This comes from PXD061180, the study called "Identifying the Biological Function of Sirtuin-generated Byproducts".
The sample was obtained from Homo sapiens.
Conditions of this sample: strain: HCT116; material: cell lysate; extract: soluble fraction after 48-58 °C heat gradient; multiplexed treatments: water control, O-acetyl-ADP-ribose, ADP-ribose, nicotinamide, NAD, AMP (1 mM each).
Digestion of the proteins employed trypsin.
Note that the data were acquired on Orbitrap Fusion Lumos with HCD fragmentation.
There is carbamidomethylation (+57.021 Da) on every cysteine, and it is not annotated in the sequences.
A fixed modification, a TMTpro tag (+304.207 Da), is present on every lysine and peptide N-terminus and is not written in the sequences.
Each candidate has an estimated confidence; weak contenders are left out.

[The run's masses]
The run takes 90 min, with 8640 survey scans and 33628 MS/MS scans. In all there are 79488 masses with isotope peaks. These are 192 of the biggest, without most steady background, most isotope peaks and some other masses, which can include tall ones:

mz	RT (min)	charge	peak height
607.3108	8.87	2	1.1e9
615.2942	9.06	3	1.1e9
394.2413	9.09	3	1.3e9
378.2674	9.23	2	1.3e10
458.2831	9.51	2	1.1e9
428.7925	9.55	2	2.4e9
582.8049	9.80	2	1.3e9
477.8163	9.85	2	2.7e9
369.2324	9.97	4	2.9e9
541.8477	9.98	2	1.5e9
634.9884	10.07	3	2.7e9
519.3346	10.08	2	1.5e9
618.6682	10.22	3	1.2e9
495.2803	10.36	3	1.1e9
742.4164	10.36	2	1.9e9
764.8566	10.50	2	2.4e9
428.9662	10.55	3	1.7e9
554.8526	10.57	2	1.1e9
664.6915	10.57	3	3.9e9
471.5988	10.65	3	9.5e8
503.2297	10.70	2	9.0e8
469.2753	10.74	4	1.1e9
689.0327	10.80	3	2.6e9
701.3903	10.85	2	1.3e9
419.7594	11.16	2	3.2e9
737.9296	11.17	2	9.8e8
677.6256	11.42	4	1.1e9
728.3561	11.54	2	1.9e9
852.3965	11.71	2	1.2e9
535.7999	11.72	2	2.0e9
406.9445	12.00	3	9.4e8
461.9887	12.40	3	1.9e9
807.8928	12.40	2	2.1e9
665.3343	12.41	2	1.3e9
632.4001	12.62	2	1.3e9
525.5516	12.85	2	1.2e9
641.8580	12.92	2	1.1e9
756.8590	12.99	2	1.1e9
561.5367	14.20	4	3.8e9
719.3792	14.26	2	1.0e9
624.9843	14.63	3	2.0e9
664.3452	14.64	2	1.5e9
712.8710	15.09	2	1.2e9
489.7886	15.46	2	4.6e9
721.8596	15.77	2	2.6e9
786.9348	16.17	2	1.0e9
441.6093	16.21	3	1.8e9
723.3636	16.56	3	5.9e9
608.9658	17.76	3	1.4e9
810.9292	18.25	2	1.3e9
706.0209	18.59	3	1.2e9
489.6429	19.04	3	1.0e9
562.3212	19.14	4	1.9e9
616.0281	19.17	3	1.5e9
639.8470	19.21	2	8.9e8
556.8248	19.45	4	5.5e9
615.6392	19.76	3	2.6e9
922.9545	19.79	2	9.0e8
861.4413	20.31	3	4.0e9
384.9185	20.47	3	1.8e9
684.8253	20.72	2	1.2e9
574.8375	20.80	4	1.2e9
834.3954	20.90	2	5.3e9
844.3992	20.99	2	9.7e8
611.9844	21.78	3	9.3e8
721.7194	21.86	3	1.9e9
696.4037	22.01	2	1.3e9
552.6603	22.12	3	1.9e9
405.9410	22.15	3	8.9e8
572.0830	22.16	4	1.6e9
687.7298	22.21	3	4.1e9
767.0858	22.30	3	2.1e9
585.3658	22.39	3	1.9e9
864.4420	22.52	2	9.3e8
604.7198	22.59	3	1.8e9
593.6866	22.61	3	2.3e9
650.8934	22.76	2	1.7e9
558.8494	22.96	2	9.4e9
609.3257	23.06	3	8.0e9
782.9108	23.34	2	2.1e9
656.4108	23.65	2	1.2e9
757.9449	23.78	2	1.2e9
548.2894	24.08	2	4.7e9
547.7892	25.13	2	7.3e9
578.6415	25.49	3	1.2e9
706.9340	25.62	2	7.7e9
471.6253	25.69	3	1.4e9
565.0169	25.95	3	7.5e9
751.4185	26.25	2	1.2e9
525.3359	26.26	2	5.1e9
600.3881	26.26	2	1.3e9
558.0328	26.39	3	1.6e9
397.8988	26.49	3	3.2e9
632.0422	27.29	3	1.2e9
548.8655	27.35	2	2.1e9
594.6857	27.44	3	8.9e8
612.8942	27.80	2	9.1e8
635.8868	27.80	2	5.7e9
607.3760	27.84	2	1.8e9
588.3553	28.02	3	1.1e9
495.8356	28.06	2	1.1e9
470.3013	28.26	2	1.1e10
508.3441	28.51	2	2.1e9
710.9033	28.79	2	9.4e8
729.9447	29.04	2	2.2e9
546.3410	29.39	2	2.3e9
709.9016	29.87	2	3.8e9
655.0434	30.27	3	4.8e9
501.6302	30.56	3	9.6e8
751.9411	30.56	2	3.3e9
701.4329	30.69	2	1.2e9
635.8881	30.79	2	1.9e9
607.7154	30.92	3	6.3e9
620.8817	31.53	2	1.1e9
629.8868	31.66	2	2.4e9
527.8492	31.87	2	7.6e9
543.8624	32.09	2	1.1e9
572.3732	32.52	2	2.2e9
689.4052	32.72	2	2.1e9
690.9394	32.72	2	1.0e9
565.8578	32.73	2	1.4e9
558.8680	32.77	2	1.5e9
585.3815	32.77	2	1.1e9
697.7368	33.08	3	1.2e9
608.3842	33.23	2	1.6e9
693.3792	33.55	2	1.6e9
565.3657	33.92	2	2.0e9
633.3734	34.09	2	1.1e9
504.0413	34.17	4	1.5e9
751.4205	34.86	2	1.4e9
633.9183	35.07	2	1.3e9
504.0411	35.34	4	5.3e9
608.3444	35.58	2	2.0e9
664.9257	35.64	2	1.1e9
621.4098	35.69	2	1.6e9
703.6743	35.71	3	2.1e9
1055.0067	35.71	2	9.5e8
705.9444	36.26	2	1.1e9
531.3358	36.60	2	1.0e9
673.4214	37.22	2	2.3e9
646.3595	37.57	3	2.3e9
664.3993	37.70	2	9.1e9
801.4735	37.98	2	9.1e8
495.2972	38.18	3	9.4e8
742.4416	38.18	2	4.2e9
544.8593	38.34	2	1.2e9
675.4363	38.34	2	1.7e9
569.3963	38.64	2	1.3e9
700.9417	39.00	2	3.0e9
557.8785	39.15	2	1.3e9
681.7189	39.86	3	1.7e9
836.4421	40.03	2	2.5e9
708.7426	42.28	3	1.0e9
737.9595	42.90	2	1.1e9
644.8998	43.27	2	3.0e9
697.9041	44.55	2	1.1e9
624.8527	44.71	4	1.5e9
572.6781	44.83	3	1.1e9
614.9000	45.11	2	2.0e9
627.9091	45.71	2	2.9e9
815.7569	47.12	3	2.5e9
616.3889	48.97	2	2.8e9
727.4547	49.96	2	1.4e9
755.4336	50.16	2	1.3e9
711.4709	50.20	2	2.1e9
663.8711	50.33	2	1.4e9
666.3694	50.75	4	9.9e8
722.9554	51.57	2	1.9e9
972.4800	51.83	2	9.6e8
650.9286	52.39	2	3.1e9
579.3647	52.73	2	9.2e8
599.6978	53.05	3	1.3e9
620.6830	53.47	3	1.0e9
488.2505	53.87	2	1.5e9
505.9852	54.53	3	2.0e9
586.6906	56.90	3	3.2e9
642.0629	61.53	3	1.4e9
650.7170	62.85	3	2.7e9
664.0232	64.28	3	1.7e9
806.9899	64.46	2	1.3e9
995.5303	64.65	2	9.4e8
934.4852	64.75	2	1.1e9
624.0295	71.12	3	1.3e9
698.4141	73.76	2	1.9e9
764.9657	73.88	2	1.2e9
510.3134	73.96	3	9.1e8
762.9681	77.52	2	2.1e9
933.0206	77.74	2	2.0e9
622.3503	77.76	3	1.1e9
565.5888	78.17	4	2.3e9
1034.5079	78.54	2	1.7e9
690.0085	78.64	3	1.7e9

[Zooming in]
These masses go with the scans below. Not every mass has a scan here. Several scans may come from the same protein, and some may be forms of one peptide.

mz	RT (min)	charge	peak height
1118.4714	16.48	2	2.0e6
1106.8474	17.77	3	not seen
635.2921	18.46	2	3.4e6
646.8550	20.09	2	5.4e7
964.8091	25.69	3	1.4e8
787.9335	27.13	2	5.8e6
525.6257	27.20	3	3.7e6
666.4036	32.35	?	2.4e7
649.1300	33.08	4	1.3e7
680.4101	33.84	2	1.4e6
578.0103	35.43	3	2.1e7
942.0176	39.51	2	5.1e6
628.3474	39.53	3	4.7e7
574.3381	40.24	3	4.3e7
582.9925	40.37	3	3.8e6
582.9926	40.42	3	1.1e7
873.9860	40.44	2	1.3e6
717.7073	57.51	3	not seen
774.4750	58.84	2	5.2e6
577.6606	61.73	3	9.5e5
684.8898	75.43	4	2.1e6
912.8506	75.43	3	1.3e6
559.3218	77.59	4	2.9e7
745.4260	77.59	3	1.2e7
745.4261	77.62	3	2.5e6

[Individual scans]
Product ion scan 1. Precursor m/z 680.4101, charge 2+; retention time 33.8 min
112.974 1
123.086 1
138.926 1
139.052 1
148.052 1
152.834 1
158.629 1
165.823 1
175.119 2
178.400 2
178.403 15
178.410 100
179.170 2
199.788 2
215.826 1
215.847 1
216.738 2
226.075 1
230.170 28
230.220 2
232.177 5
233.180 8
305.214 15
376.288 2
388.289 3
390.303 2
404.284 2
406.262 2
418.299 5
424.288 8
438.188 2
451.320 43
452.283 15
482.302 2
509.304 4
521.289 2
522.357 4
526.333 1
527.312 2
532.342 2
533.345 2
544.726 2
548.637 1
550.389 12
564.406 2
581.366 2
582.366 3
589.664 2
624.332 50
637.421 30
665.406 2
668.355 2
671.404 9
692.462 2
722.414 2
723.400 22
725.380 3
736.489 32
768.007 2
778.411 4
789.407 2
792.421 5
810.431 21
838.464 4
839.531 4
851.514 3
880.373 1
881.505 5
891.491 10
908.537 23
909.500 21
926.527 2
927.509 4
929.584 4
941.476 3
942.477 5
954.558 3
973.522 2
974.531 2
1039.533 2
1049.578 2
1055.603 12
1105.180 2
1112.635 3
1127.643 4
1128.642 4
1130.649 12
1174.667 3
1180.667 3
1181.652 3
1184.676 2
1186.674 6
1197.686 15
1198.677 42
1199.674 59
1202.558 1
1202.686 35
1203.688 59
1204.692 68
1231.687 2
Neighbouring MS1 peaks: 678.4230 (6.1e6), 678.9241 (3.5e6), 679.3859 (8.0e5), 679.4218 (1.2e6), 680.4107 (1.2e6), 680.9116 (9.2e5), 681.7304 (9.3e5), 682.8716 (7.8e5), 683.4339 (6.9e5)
Sequence: FGDVSVK
Posterior probability: 0.99
Other contenders: none
Fragment annotation: 624.332 (b3), 451.320 (y1), 736.489 (y4), 637.421 (y3), 908.537 (y6), 723.400 (b4), 810.431 (b5), 909.500 (b6), 452.283 (b1), 305.214 (tag ion), 550.389 (y2), 891.491 (b6-H2O), 671.404 (precursor-H2O^2), 424.288 (a1), 881.505 (a6), 792.421 (b5-H2O), 509.304 (b2), 851.514 (y5)

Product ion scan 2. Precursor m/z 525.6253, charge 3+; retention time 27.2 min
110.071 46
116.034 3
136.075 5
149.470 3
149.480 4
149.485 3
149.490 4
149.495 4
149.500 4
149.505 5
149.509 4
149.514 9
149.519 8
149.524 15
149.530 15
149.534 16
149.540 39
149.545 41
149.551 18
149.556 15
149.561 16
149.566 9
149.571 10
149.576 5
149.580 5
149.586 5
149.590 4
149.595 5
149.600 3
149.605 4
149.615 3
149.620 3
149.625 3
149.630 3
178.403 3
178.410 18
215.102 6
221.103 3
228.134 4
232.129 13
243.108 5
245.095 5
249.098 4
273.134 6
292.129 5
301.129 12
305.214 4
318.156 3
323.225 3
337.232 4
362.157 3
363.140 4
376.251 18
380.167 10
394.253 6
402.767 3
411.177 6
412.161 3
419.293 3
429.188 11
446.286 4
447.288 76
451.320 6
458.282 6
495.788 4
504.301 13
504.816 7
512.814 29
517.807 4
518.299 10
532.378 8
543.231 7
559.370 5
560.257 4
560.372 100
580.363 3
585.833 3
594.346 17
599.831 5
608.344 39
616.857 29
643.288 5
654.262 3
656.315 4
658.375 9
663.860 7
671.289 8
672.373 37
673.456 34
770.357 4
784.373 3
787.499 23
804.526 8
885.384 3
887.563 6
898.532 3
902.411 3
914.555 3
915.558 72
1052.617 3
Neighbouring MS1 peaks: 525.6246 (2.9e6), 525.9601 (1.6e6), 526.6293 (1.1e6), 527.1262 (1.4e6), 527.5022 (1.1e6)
Sequence: AALLNQHYQVN
Posterior probability: 0.99
Other contenders: none
Fragment annotation: 560.372 (b3), 447.288 (b2), 915.558 (b6), 110.071 (immonium H), 608.344 (b8^2), 672.373 (b9^2), 673.456 (b4), 787.499 (b5), 376.251 (b1), 232.129 (y2), 301.129 (int. HY), 429.188 (int. QHY), 380.167 (int. NQH), 518.299 (b7-NH3^2), 532.378 (a3), 543.231 (int. NQHY), 663.860 (b9-NH3^2), 215.102 (y2-NH3), 273.134 (int. HY-CO), 887.563 (a6), 243.108 (int. NQ), 136.075 (immonium Y), 643.288 (y5-NH3), 292.129 (int. YQ), 599.831 (b8-NH3^2), 228.134 (int. LN), 517.807 (b7-H2O^2), 305.214 (tag ion), 419.293 (a2), 1052.617 (b7), 885.384 (y7-NH3), 898.532 (b6-NH3), 116.034 (y1-NH3), 902.411 (y7)

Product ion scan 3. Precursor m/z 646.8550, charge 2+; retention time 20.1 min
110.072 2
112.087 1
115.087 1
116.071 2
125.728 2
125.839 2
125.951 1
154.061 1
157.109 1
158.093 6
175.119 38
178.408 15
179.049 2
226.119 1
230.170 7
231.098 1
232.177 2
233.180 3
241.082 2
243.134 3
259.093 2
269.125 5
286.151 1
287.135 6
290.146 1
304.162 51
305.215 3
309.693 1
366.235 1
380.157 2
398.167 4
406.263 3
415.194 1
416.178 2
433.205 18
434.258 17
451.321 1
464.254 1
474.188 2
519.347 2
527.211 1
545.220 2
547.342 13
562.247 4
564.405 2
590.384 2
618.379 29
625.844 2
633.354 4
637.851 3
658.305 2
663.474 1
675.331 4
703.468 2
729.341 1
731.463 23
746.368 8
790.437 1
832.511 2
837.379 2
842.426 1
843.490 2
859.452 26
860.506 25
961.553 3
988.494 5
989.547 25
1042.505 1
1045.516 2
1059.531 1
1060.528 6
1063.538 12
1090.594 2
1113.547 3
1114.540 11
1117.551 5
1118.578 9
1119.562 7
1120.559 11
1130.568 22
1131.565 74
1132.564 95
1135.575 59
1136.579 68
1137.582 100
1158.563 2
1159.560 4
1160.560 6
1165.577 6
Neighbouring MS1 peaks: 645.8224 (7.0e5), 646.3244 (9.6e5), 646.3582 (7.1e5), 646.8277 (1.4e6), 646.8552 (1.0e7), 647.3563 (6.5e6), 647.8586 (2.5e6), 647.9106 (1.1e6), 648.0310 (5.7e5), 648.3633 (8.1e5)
Sequence: ELALEEER
Posterior probability: 0.99
Other contenders: none
Fragment annotation: 304.162 (y2), 175.119 (y1), 618.379 (b3), 859.452 (y7), 860.506 (b5), 989.547 (b6), 731.463 (b4), 433.205 (y3), 434.258 (b1), 547.342 (b2), 746.368 (y6), 158.093 (y1-NH3), 287.135 (y2-NH3), 675.331 (y5), 562.247 (y4), 637.851 (precursor-H2O^2), 406.263 (a1), 961.553 (a6), 305.215 (tag ion), 832.511 (a5), 416.178 (y3-NH3), 703.468 (a4), 658.305 (y5-NH3), 590.384 (a3), 519.347 (a2), 545.220 (y4-NH3), 842.426 (y7-NH3), 415.194 (y3-H2O), 112.087 (immonium R-NH3), 729.341 (y6-NH3), 157.109 (y1-H2O), 286.151 (y2-H2O)

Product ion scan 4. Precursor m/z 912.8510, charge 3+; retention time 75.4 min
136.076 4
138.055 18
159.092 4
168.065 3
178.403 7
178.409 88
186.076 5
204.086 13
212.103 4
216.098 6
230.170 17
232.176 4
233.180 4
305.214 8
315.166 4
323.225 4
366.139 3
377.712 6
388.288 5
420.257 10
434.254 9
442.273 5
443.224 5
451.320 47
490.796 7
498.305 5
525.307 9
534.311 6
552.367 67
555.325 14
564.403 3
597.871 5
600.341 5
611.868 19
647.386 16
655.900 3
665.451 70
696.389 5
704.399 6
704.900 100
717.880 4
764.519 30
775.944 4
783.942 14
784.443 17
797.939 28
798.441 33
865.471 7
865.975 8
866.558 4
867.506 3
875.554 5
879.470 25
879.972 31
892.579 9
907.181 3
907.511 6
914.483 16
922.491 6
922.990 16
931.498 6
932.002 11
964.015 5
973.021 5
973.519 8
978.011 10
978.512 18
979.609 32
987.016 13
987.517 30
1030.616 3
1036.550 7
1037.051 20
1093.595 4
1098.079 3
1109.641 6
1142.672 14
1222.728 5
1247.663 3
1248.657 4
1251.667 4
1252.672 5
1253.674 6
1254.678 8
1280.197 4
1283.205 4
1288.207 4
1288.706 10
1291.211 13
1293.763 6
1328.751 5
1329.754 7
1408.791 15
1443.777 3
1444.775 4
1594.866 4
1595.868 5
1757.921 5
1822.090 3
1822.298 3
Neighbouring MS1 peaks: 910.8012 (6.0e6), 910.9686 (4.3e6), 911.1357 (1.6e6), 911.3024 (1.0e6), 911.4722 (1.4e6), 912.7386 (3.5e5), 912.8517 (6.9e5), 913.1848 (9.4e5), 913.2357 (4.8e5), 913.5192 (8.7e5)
Sequence: KEENLADWYSQVITK
Posterior probability: 0.99
Other contenders: none
Fragment annotation: 704.900 (b7^2), 665.451 (y3), 552.367 (y2), 451.320 (y1), 798.441 (b8^2+i), 979.609 (y6), 879.972 (b9^2+i), 764.519 (y4), 797.939 (b8^2), 879.470 (b9^2), 611.868 (b5^2), 978.512 (b11-NH3^2), 922.990 (b10^2), 647.386 (b6^2), 1408.791 (b7), 1142.672 (y7), 555.325 (b4^2), 987.016 (b11^2), 978.011 (b11-H2O^2), 892.579 (y5), 305.214 (tag ion), 1329.754 (y8+i), 1036.550 (b12^2), 907.511 (precursor-NH3^3+i), 1109.641 (b4), 1293.763 (b6), 216.098 (int. SQ), 1328.751 (y8), 875.554 (y5-NH3), 1595.868 (b8+i), 1222.728 (b5), 696.389 (b7-NH3^2), 498.305 (b3^2), 1757.921 (b9), 1444.775 (y9+i), 866.558 (b2), 1594.866 (b8), 159.092 (immonium W), 315.166 (int. SQV), 136.076 (immonium Y), 907.181 (precursor-NH3^3), 1443.777 (y9)

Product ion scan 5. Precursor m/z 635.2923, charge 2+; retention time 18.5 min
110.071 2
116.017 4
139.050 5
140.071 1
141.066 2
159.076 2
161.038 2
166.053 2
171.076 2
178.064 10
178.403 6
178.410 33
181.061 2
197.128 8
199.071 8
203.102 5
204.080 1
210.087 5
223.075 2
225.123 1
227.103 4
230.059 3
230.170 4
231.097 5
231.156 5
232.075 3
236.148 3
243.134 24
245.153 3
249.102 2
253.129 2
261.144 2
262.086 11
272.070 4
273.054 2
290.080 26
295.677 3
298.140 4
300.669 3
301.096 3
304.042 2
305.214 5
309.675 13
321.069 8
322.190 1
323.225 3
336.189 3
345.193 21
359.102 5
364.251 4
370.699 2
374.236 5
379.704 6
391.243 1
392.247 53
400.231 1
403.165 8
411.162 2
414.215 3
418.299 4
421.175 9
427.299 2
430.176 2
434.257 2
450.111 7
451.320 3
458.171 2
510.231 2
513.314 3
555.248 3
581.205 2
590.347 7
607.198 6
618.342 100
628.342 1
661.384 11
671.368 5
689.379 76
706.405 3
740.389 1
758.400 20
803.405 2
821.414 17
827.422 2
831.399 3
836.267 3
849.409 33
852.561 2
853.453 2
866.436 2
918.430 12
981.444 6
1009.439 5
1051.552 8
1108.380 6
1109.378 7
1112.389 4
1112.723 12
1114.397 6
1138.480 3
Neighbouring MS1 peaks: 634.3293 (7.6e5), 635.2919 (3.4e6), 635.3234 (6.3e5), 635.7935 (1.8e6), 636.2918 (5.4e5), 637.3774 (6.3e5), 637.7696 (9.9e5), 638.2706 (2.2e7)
Sequence: SPEACCEL
Posterior probability: 0.99
Other contenders: none
Fragment annotation: 618.342 (b3), 689.379 (b4), 392.247 (b1), 849.409 (b5), 290.080 (int. CE), 243.134 (y2-H2O), 821.414 (a5), 661.384 (a4), 262.086 (int. CE-CO), 421.175 (y3), 321.069 (int. CC), 403.165 (y3-H2O), 450.111 (int. CCE), 590.347 (a3), 981.444 (a6), 671.368 (b4-H2O), 1009.439 (b6), 305.214 (tag ion), 272.070 (int. CE-H2O), 227.103 (int. PE), 364.251 (a1), 298.140 (int. PEA), 232.075 (int. AC), 831.399 (b5-H2O), 1138.480 (b7), 581.205 (y4), 261.144 (y2), 458.171 (int. PEAC), 204.080 (int. AC-CO)

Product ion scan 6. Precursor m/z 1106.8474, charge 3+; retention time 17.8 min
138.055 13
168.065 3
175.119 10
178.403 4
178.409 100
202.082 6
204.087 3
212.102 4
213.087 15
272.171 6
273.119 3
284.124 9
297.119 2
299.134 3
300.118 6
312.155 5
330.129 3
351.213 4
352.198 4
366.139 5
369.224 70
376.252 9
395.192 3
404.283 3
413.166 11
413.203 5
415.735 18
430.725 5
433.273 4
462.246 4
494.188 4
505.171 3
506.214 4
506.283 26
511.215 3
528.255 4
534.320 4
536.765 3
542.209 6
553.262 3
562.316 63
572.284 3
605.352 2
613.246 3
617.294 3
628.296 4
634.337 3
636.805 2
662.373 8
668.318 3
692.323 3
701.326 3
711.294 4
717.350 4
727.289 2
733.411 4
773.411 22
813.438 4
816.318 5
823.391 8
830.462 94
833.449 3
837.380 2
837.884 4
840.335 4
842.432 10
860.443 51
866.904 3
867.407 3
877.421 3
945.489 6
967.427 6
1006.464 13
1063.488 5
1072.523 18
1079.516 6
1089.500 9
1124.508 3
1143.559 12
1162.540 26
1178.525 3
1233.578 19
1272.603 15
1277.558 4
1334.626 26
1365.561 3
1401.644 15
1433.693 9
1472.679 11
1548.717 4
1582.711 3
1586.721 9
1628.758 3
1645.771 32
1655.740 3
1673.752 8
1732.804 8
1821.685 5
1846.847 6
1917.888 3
Sequence: AGEPNSPDAEEANSPDVTAGCDPAGVHPPR
Posterior probability: 0.99
Other contenders: none
Fragment annotation: 830.462 (y8), 369.224 (y3), 562.316 (b3), 860.443 (b6), 1645.771 (y16), 1162.540 (y11), 506.283 (y4), 1334.626 (y13), 773.411 (b5), 1233.578 (y12), 415.735 (y8^2), 1072.523 (b8), 1401.644 (b11), 213.087 (int. PD), 1272.603 (b10), 1143.559 (b9), 1472.679 (b12), 413.166 (int. PDAE), 175.119 (y1), 842.432 (b6-H2O), 376.252 (b1), 284.124 (int. GEP), 1433.693 (y14), 1586.721 (b13), 662.373 (y6), 823.391 (y16^2), 1673.752 (b14), 1732.804 (y17), 542.209 (int. PDAEE), 945.489 (y9), 300.118 (int. SPD), 202.082 (int. NS), 272.171 (y2), 1846.847 (y18), 413.203 (int. PDVT), 312.155 (int. PDV), 1548.717 (y15), 352.198 (y3-NH3), 813.438 (y8-NH3), 351.213 (y3-H2O), 462.246 (int. PAGVH), 433.273 (b2), 717.350 (y14^2), 212.102 (int. PN), 534.320 (a3), 733.411 (y7), 867.407 (y17^2+i), 1655.740 (b14-H2O), 617.294 (y12^2), 1917.888 (y19), 511.215 (int. PNSPD), 299.134 (int. PNS), 1628.758 (y16-NH3), 866.904 (y17^2), 613.246 (int. PDAEEA), 330.129 (int. AEE), 553.262 (y10^2), 273.119 (int. ANS), 605.352 (y5)

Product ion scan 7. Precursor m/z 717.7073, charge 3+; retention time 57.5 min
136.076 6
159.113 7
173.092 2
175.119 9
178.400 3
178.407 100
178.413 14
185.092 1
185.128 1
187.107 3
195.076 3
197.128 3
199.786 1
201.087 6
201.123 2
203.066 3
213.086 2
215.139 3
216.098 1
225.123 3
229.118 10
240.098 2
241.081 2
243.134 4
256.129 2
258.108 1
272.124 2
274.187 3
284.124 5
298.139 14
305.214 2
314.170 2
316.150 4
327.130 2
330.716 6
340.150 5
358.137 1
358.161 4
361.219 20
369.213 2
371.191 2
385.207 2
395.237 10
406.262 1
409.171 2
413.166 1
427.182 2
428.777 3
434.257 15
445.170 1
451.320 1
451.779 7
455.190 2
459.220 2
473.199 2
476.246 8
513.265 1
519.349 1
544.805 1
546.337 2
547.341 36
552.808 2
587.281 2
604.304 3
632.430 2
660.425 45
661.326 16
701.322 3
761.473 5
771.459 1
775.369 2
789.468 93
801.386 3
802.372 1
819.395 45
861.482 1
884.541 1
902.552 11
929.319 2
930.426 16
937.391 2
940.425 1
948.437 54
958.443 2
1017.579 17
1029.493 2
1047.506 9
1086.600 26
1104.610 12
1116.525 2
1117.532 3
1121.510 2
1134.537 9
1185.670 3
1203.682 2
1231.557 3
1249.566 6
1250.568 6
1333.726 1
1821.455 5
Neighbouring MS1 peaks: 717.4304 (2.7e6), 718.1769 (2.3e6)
Sequence: ELLELDSVETGGQDSVR
Posterior probability: 0.99
Other contenders: none
Fragment annotation: 789.468 (b4), 948.437 (y9), 819.395 (y8), 660.425 (b3), 547.341 (b2), 1086.600 (b7-H2O), 361.219 (y3), 1017.579 (b6), 661.326 (y6), 930.426 (y9-H2O), 434.257 (b1), 298.139 (int. LDS-H2O), 1104.610 (b7), 902.552 (b5), 229.118 (int. LD), 1047.506 (y10), 175.119 (y1), 1134.537 (y11), 476.246 (y4), 159.113 (int. SV-CO), 1250.568 (y12+i), 1249.566 (y12), 761.473 (a4), 340.150 (int. ELD-H2O), 243.134 (int. LE), 358.161 (int. ELD), 316.150 (int. LDS), 215.139 (int. LE-CO), 187.107 (int. SV), 1185.670 (b8-H2O), 801.386 (y8-H2O), 203.066 (int. DS), 701.322 (y7-NH3), 225.123 (int. LE-H2O), 1117.532 (y11-H2O+i), 274.187 (y2), 1231.557 (y12-H2O), 604.304 (y5), 1116.525 (y11-H2O), 632.430 (a3), 201.123 (int. LD-CO), 305.214 (tag ion), 459.220 (y4-NH3), 1029.493 (y10-H2O), 1203.682 (b8), 587.281 (y5-NH3), 216.098 (int. TGG), 358.137 (int. GGQD), 406.262 (a1), 802.372 (y8-NH3), 884.541 (b5-H2O), 771.459 (b4-H2O), 519.349 (a2)

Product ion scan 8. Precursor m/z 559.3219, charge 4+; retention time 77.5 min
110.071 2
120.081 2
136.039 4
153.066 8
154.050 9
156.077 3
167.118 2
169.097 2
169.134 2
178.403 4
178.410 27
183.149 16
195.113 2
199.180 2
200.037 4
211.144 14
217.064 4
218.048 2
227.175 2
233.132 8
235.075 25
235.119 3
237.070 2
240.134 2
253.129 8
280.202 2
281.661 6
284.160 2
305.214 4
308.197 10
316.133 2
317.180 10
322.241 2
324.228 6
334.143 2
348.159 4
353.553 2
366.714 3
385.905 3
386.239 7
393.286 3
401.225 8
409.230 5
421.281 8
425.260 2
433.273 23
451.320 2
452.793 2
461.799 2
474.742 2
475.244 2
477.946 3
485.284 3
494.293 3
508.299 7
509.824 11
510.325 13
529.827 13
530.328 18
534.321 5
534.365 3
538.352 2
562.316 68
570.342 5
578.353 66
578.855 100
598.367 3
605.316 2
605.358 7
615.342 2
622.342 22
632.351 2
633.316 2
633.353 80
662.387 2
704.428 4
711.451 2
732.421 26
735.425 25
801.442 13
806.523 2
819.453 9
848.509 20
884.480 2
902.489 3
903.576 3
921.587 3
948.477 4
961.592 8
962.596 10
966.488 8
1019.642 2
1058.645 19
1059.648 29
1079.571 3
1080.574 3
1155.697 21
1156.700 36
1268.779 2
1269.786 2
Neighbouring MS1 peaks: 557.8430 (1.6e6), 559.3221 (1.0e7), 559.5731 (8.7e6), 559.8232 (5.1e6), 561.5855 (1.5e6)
Sequence: QEAVSM(ox)IPPLLLNVRPH
Posterior probability: 0.99
Other contenders: none
Fragment annotation: 633.353 (b3), 562.316 (b2), 578.353 (y10^2), 732.421 (b4), 235.075 (int. SM(ox)), 735.425 (y6), 433.273 (b1), 622.342 (y5), 1155.697 (y10), 848.509 (y7), 1058.645 (y9), 183.149 (int. IP-CO), 211.144 (int. IP), 529.827 (y9^2), 801.442 (b5-H2O), 308.197 (int. IPP), 819.453 (b5), 966.488 (b6), 253.129 (y2), 961.592 (y8), 421.281 (int. IPPL), 508.299 (y4), 605.358 (a3), 324.228 (int. PLL), 409.230 (y3), 534.321 (a2), 217.064 (int. SM(ox)-H2O), 305.214 (tag ion), 348.159 (int. SM(ox)I), 948.477 (b6-H2O), 704.428 (a4), 235.119 (y2-H2O), 534.365 (int. PPLLL), 1080.574 (b7+i), 902.489 (b6-CH4SO), 156.077 (y1), 385.905 (y10^3), 1079.571 (b7), 199.180 (int. LL-CO), 334.143 (int. VSM(ox)), 1269.786 (y11+i), 110.071 (immonium H), 195.113 (int. PP), 316.133 (int. VSM(ox)-H2O), 615.342 (b3-H2O), 167.118 (int. PP-CO), 353.553 (y9^3), 227.175 (int. LL), 605.316 (y5-NH3), 1268.779 (y11)

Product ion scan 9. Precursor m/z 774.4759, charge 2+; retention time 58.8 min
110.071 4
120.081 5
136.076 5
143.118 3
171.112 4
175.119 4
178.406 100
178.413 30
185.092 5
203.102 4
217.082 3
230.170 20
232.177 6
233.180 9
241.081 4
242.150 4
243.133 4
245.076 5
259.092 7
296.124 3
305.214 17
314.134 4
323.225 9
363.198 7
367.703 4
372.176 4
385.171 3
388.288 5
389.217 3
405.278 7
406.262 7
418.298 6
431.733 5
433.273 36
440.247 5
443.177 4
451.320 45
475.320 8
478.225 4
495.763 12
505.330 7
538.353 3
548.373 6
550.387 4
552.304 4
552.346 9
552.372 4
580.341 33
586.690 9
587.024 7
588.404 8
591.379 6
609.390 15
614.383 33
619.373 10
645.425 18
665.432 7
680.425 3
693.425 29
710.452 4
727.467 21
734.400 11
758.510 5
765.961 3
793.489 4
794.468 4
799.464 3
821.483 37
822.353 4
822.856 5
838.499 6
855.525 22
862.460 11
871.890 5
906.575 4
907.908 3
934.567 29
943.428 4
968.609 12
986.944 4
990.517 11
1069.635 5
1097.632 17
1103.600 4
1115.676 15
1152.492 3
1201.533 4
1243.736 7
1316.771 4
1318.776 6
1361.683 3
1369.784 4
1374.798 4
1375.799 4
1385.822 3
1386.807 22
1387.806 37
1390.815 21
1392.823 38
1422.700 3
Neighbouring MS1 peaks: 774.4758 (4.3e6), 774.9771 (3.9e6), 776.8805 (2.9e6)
Sequence: QFIQLYK
Posterior probability: 0.99
Other contenders: none
Fragment annotation: 451.320 (y1), 821.483 (b4), 433.273 (b1), 580.341 (b2), 614.383 (y2), 693.425 (b3), 934.567 (b5), 855.525 (y4), 727.467 (y3), 1097.632 (b6), 305.214 (tag ion), 1115.676 (y6), 968.609 (y5), 552.346 (a2), 665.432 (a3), 405.278 (a1), 838.499 (y4-NH3), 136.076 (immonium Y), 120.081 (immonium F), 1069.635 (a6), 793.489 (a4), 906.575 (a5), 765.961 (precursor-NH3^2), 389.217 (int. FIQ)

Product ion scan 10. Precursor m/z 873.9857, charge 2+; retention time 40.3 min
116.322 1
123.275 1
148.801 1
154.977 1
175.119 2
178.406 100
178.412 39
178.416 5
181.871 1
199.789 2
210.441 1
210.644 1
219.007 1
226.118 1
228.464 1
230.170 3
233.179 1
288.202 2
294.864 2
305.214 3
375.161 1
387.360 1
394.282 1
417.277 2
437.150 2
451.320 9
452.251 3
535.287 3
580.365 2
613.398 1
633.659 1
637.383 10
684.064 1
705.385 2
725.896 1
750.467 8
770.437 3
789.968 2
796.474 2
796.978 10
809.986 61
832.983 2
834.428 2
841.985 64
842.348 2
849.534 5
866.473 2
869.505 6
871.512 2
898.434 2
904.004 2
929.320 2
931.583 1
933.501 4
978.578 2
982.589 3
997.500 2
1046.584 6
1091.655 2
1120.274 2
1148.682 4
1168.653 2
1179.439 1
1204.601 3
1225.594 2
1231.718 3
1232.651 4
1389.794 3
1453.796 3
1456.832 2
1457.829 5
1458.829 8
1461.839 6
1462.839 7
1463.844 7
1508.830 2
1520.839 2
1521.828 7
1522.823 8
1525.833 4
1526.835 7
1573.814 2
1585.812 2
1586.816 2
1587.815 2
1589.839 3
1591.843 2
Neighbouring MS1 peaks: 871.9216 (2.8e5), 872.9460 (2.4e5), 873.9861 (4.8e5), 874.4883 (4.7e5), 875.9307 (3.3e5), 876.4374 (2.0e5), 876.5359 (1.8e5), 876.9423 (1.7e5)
Sequence: M(ox)M(ox)GLEVLGEK
Posterior probability: 0.90
Other contenders: none
Fragment annotation: 841.985 (precursor-CH4SO^2), 637.383 (y3), 451.320 (y1), 750.467 (y4), 1046.584 (b7-CH4SO), 849.534 (y5), 933.501 (b6-CH4SO), 1232.651 (b9-CH4SO), 1148.682 (y8), 305.214 (tag ion), 452.251 (b1), 535.287 (b2-CH4SO), 1231.718 (y9-CH4SO), 997.500 (b6), 978.578 (y6), 898.434 (b5), 1091.655 (y7), 580.365 (y2)

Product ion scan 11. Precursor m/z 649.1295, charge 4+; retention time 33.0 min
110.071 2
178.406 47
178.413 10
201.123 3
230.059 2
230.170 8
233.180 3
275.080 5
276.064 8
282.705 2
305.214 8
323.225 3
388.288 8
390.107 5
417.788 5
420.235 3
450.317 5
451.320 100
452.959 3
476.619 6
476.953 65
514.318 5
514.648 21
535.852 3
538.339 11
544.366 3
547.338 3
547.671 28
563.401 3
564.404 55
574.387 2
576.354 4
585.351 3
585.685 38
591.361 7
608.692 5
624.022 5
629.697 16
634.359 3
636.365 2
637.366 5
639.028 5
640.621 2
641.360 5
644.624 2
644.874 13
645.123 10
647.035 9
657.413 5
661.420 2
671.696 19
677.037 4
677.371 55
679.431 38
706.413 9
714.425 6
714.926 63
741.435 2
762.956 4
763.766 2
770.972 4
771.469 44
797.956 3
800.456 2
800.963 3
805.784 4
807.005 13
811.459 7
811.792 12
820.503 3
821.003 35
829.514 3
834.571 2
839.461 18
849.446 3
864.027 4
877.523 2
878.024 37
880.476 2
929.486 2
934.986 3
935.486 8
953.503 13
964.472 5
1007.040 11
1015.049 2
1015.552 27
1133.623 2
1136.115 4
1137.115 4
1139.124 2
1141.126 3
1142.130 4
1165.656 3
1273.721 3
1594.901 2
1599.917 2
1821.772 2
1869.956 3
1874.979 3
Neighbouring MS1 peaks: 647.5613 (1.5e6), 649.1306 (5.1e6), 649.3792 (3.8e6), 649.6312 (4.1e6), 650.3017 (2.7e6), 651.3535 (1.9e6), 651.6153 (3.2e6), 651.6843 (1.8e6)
Sequence: PKPRPEDIVNCDLK
Posterior probability: 0.99
Other contenders: none
Fragment annotation: 451.320 (y1), 476.953 (b7^3), 714.926 (b7^2), 677.371 (b12^3), 564.404 (y2), 771.469 (b8^2), 585.685 (b10^3), 679.431 (y3), 878.024 (b10^2), 821.003 (b9^2), 547.671 (b9^3), 1015.552 (b12^2), 514.648 (b8^3), 839.461 (y4), 644.874 (precursor-NH3^4), 953.503 (y5), 1007.040 (b12-NH3^2), 645.123 (precursor-NH3^4+i), 706.413 (b7-NH3^2), 305.214 (tag ion), 276.064 (int. CD), 935.486 (y5-H2O), 390.107 (int. NCD), 275.080 (int. NC), 639.028 (b11^3), 657.413 (b6^2), 417.788 (b2^2), 762.956 (b8-NH3^2), 535.852 (b4-NH3^2), 544.366 (b4^2), 420.235 (y4^2), 1165.656 (y7), 661.420 (y3-H2O), 282.705 (y2^2), 834.571 (b2), 880.476 (y12^2), 644.624 (precursor-H2O^4)

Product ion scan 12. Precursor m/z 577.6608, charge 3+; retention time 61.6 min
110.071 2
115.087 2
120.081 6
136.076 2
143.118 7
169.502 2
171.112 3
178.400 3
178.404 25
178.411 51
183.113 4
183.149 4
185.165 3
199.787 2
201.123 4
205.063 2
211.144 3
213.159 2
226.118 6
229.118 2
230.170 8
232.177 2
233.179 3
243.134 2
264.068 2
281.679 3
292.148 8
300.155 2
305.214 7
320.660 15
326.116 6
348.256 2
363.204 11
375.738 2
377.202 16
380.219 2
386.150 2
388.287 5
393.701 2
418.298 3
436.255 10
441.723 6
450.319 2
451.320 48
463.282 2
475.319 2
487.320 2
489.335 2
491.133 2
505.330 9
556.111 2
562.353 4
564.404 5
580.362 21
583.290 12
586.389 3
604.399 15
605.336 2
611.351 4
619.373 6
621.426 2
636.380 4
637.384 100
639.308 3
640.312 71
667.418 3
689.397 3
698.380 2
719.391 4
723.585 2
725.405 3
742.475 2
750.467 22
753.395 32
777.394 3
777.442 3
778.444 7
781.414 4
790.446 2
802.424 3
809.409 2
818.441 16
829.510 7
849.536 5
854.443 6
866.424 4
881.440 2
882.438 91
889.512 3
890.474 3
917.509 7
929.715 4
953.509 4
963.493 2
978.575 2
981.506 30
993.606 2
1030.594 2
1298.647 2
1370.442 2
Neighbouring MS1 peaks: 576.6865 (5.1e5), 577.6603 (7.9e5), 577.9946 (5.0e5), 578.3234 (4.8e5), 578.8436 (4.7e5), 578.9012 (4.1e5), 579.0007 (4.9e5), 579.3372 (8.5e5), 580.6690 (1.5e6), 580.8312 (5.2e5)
Against scan 10, the neutral mass is about 16.00 Da lighter. The peaks in common include that scan's y1, y2, y3, y4, y5 and y6. Moved by the same mass: scan 10's b1 to 436.255, b5 to 882.438, b6 to 981.506.
Sequence: MM(ox)GLEVLGEK
Posterior probability: 0.95
Other contenders: none
Fragment annotation: 637.384 (y3), 882.438 (b5), 640.312 (b3), 451.320 (y1), 753.395 (b4), 981.506 (b6), 750.467 (y4), 580.362 (y2), 818.441 (b5-CH4SO), 583.290 (b2), 436.255 (b1), 305.214 (tag ion), 917.509 (b6-CH4SO), 143.118 (int. GL-CO), 619.373 (y3-H2O), 854.443 (a5), 849.536 (y5), 953.509 (a6), 562.353 (y2-H2O), 201.123 (int. EV-CO), 281.679 (y2-H2O^2), 171.112 (int. GL), 725.405 (a4), 689.397 (b4-CH4SO), 185.165 (int. VL-CO), 229.118 (int. EV), 213.159 (int. VL), 300.155 (int. GLE), 978.575 (y6), 243.134 (int. LE), 205.063 (int. M(ox)G), 963.493 (b6-H2O), 1030.594 (b7-CH4SO), 375.738 (y4^2)

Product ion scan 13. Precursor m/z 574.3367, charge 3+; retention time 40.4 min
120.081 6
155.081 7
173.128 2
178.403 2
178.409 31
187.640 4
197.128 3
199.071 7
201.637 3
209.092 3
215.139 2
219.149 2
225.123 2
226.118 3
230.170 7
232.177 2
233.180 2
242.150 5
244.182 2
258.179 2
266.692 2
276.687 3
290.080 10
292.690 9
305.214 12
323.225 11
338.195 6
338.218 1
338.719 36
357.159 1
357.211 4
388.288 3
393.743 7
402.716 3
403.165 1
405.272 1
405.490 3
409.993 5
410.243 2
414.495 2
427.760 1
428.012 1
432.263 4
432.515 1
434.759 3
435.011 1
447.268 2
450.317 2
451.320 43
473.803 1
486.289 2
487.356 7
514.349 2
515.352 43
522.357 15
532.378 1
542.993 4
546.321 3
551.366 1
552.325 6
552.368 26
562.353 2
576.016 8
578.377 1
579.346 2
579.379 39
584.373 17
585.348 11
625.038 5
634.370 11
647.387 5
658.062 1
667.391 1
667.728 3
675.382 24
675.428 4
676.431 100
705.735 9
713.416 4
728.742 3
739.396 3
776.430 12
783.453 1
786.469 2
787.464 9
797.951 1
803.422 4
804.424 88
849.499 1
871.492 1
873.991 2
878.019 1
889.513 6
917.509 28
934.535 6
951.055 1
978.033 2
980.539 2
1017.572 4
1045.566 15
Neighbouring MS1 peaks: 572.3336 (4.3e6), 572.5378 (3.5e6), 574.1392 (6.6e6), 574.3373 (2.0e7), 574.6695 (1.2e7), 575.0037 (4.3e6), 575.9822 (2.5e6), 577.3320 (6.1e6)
Sequence: PLCELQPGAK
Posterior probability: 0.99
Other contenders: none
Fragment annotation: 676.431 (y4), 804.424 (b4), 451.320 (y1), 515.352 (b2), 579.379 (y3), 338.719 (y4^2), 917.509 (b5), 675.382 (b3), 1045.566 (b6), 522.357 (y2), 305.214 (tag ion), 776.430 (a4), 290.080 (int. CE), 787.464 (y5-NH3), 487.356 (a2), 155.081 (int. PG), 889.513 (a5), 242.150 (int. LQ), 647.387 (a3), 1017.572 (a6), 226.118 (int. QP), 562.353 (y3-NH3), 403.165 (int. LCE)

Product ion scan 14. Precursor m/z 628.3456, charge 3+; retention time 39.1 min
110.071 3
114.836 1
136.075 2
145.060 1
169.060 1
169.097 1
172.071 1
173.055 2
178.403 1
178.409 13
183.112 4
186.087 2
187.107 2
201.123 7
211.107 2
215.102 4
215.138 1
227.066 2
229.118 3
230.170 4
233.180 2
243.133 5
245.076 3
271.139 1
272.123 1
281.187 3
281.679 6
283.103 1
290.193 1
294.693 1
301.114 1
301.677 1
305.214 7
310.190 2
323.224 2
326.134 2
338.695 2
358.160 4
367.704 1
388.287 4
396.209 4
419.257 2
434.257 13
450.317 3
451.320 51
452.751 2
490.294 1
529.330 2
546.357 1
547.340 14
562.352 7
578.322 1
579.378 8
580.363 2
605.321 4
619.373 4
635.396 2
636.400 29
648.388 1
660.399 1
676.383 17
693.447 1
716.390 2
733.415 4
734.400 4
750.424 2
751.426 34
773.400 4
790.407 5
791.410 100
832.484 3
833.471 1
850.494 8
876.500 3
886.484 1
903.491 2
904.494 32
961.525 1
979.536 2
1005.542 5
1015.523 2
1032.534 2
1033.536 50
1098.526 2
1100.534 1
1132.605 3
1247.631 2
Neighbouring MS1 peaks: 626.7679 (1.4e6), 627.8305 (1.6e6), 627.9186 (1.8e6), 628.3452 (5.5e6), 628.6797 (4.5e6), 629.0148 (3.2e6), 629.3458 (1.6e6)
Sequence: ELEDLEVDGQK
Posterior probability: 0.99
Other contenders: none
Fragment annotation: 791.410 (b4), 451.320 (y1), 1033.536 (b6), 751.426 (y4), 904.494 (b5), 636.400 (y3), 676.383 (b3), 547.340 (b2), 434.257 (b1), 850.494 (y5), 579.378 (y2), 305.214 (tag ion), 201.123 (int. DL-CO), 562.352 (y2-NH3), 281.679 (y2-NH3^2), 243.133 (int. LE), 1005.542 (a6), 619.373 (y3-NH3), 358.160 (int. LED), 733.415 (y4-H2O), 734.400 (y4-NH3), 773.400 (b4-H2O), 215.102 (int. VD), 245.076 (int. ED), 876.500 (a5), 229.118 (int. DL), 1132.605 (b7), 832.484 (y5-H2O), 227.066 (int. ED-H2O), 187.107 (int. VD-CO), 1015.523 (b6-H2O), 173.055 (int. DG), 529.330 (b2-H2O), 1247.631 (b8), 716.390 (y10-H2O^2), 979.536 (y6), 186.087 (int. GQ), 310.190 (y3-NH3^2), 301.114 (int. DGQ), 961.525 (y6-H2O), 886.484 (b5-H2O), 367.704 (y4-NH3^2), 290.193 (y2^2), 145.060 (int. DG-CO), 648.388 (a3), 833.471 (y5-NH3), 272.123 (int. VDG), 215.138 (int. LE-CO)

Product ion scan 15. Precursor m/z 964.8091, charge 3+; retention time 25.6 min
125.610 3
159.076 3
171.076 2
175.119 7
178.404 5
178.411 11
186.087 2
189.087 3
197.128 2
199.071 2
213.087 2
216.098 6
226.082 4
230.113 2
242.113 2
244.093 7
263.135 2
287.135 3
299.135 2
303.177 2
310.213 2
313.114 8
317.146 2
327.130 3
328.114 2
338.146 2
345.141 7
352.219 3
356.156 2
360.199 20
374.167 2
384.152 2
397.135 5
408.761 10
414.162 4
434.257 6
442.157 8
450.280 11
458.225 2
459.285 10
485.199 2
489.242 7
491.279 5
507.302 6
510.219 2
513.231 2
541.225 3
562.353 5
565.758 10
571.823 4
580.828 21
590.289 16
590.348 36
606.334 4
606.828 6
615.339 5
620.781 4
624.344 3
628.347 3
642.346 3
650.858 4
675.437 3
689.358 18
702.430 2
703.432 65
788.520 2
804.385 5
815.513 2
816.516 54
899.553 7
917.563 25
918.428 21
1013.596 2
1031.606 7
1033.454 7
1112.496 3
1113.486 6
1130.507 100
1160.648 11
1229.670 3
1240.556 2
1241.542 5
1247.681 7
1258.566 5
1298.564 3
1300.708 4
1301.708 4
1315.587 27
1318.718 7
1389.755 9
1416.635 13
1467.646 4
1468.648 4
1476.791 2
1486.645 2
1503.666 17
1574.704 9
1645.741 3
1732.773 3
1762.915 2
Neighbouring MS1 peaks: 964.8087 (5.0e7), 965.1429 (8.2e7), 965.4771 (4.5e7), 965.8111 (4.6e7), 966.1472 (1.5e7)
Sequence: EGVILTNESAASTGQPDNDVTEGQR
Posterior probability: 0.99
Other contenders: none
Fragment annotation: 1130.507 (y10), 703.432 (b4), 816.516 (b5), 590.348 (b3), 1315.587 (y12), 917.563 (b6), 918.428 (y8), 360.199 (y3), 689.358 (y6), 1503.666 (y14), 590.289 (y5), 1416.635 (y13), 1160.648 (b8), 565.758 (y10^2), 1389.755 (b11), 1574.704 (y15), 442.157 (int. PDND), 1031.606 (b7), 899.553 (b6-H2O), 345.141 (int. TNE), 1247.681 (b9), 175.119 (y1), 1318.718 (b10), 1033.454 (y9), 244.093 (int. NE), 489.242 (y4), 434.257 (b1), 1113.486 (y10-NH3), 216.098 (int. TN), 804.385 (y7), 562.353 (a3), 1241.542 (y11-NH3), 491.279 (b2), 1258.566 (y11), 1301.708 (b10-H2O+i), 1300.708 (b10-H2O), 226.082 (int. NE-H2O), 620.781 (y11-H2O^2), 189.087 (int. ST), 1229.670 (b9-H2O), 1112.496 (y10-H2O), 541.225 (int. PDNDV), 159.076 (int. SA), 1645.741 (y16), 1732.773 (y17), 287.135 (y5-NH3^2), 675.437 (a4), 327.130 (int. PDN), 1298.564 (y12-NH3), 1486.645 (y14-NH3), 458.225 (int. LTNE), 213.087 (int. PD), 186.087 (int. GQ), 1240.556 (y11-H2O), 1762.915 (b15), 171.076 (int. ST-H2O), 1476.791 (b12), 1013.596 (b7-H2O), 374.167 (int. STGQ), 303.177 (y2), 788.520 (a5), 317.146 (int. SAAS), 230.113 (int. SAA)

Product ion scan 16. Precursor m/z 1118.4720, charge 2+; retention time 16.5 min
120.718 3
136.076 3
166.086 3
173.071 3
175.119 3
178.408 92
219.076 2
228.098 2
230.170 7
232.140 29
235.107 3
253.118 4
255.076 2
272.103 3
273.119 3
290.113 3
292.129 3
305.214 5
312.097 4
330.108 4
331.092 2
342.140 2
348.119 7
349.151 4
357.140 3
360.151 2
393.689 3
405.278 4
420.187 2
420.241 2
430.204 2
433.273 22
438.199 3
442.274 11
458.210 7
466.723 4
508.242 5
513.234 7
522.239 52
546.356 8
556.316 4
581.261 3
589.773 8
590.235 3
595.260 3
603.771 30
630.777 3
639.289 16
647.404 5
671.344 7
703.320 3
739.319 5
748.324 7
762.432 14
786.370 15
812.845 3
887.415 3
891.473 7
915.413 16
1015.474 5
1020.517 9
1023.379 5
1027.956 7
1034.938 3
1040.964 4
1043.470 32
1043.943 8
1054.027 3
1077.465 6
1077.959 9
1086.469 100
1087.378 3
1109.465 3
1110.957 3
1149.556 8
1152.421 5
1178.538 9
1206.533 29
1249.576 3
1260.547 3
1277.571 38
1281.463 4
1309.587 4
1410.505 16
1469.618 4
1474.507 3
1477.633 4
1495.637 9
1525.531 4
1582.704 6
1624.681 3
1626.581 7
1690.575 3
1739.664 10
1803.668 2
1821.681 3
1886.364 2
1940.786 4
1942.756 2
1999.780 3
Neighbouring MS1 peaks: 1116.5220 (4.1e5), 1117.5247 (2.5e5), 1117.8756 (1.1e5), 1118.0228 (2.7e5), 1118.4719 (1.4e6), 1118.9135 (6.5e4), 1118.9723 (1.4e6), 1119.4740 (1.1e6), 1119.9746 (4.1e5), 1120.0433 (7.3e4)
Sequence: QLTDEEECCICM(ox)DGR
Posterior probability: 0.99
Other contenders: none
Fragment annotation: 1086.469 (precursor-CH4SO^2), 232.140 (y2), 433.273 (b1), 1410.505 (y11-CH4SO), 762.432 (b4), 1739.664 (y14-CH4SO), 1020.517 (b6), 546.356 (b2), 1149.556 (b7), 1626.581 (y13-CH4SO), 891.473 (b5), 1582.704 (b10), 305.214 (tag ion), 1023.379 (y8-CH4SO), 1152.421 (y9-CH4SO), 647.404 (b3), 1469.618 (b9), 1940.786 (b13-CH4SO), 405.278 (a1), 1525.531 (y12-CH4SO), 1309.587 (b8), 1281.463 (y10-CH4SO), 175.119 (y1), 1109.465 (precursor-H2O^2), 703.320 (y6-CH4SO), 590.235 (y5-CH4SO), 1087.378 (y8), 1690.575 (y13), 1474.507 (y11), 430.204 (y4-CH4SO), 1803.668 (y14)

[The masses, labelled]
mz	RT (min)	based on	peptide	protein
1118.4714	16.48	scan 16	QLTDEEECCICM(ox)DGR	RNF141
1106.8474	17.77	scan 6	AGEPNSPDAEEANSPDVTAGCDPAGVHPPR	NSUN2
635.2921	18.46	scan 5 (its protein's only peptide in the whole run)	SPEACCEL	UROD (rests on one peptide)
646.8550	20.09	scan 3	ELALEEER	BECN1
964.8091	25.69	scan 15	EGVILTNESAASTGQPDNDVTEGQR	NSUN2
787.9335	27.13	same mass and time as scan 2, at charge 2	AALLNQHYQVN	EPRS1
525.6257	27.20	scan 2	AALLNQHYQVN	EPRS1
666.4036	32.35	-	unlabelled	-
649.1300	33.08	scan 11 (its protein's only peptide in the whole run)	PKPRPEDIVNCDLK	PARVA (rests on one peptide)
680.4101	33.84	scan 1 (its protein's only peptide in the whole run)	FGDVSVK	RBM15 (rests on one peptide)
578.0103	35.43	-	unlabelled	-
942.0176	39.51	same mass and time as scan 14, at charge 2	ELEDLEVDGQK	NSUN2
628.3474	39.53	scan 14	ELEDLEVDGQK	NSUN2
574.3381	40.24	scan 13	PLCELQPGAK	EPRS1
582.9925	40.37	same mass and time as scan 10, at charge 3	M(ox)M(ox)GLEVLGEK	NSUN2
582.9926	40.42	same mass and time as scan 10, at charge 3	M(ox)M(ox)GLEVLGEK	NSUN2
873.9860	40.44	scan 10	M(ox)M(ox)GLEVLGEK	NSUN2
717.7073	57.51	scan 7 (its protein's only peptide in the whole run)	ELLELDSVETGGQDSVR	BAG4 (rests on one peptide)
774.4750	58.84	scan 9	QFIQLYK	RNF141
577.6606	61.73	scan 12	MM(ox)GLEVLGEK	NSUN2
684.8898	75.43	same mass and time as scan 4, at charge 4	KEENLADWYSQVITK	EPRS1
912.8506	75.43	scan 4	KEENLADWYSQVITK	EPRS1
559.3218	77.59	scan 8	QEAVSM(ox)IPPLLLNVRPH	NSUN2
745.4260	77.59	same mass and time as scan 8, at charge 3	QEAVSM(ox)IPPLLLNVRPH	NSUN2
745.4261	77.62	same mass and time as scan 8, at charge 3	QEAVSM(ox)IPPLLLNVRPH	NSUN2

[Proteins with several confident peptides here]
- Scans 2, 4 and 13: 3 peptides of Bifunctional glutamate/proline--tRNA ligase (EPRS1, P07814). These scans cover residues 217-227, 1020-1034 and 1485-1494 of its 1512 residues.
- Scans 6, 8, 10, 12, 14 and 15: 5 peptides of RNA cytosine C(5)-methyltransferase NSUN2 (NSUN2, Q08J23). These scans cover residues 101-111, 161-177, 701-710 and 713-767 of its 767 residues.
- Scans 9 and 16: 2 peptides of RING finger protein 141 (RNF141, Q8WVD5). These scans cover residues 102-108 and 148-162 of its 230 residues.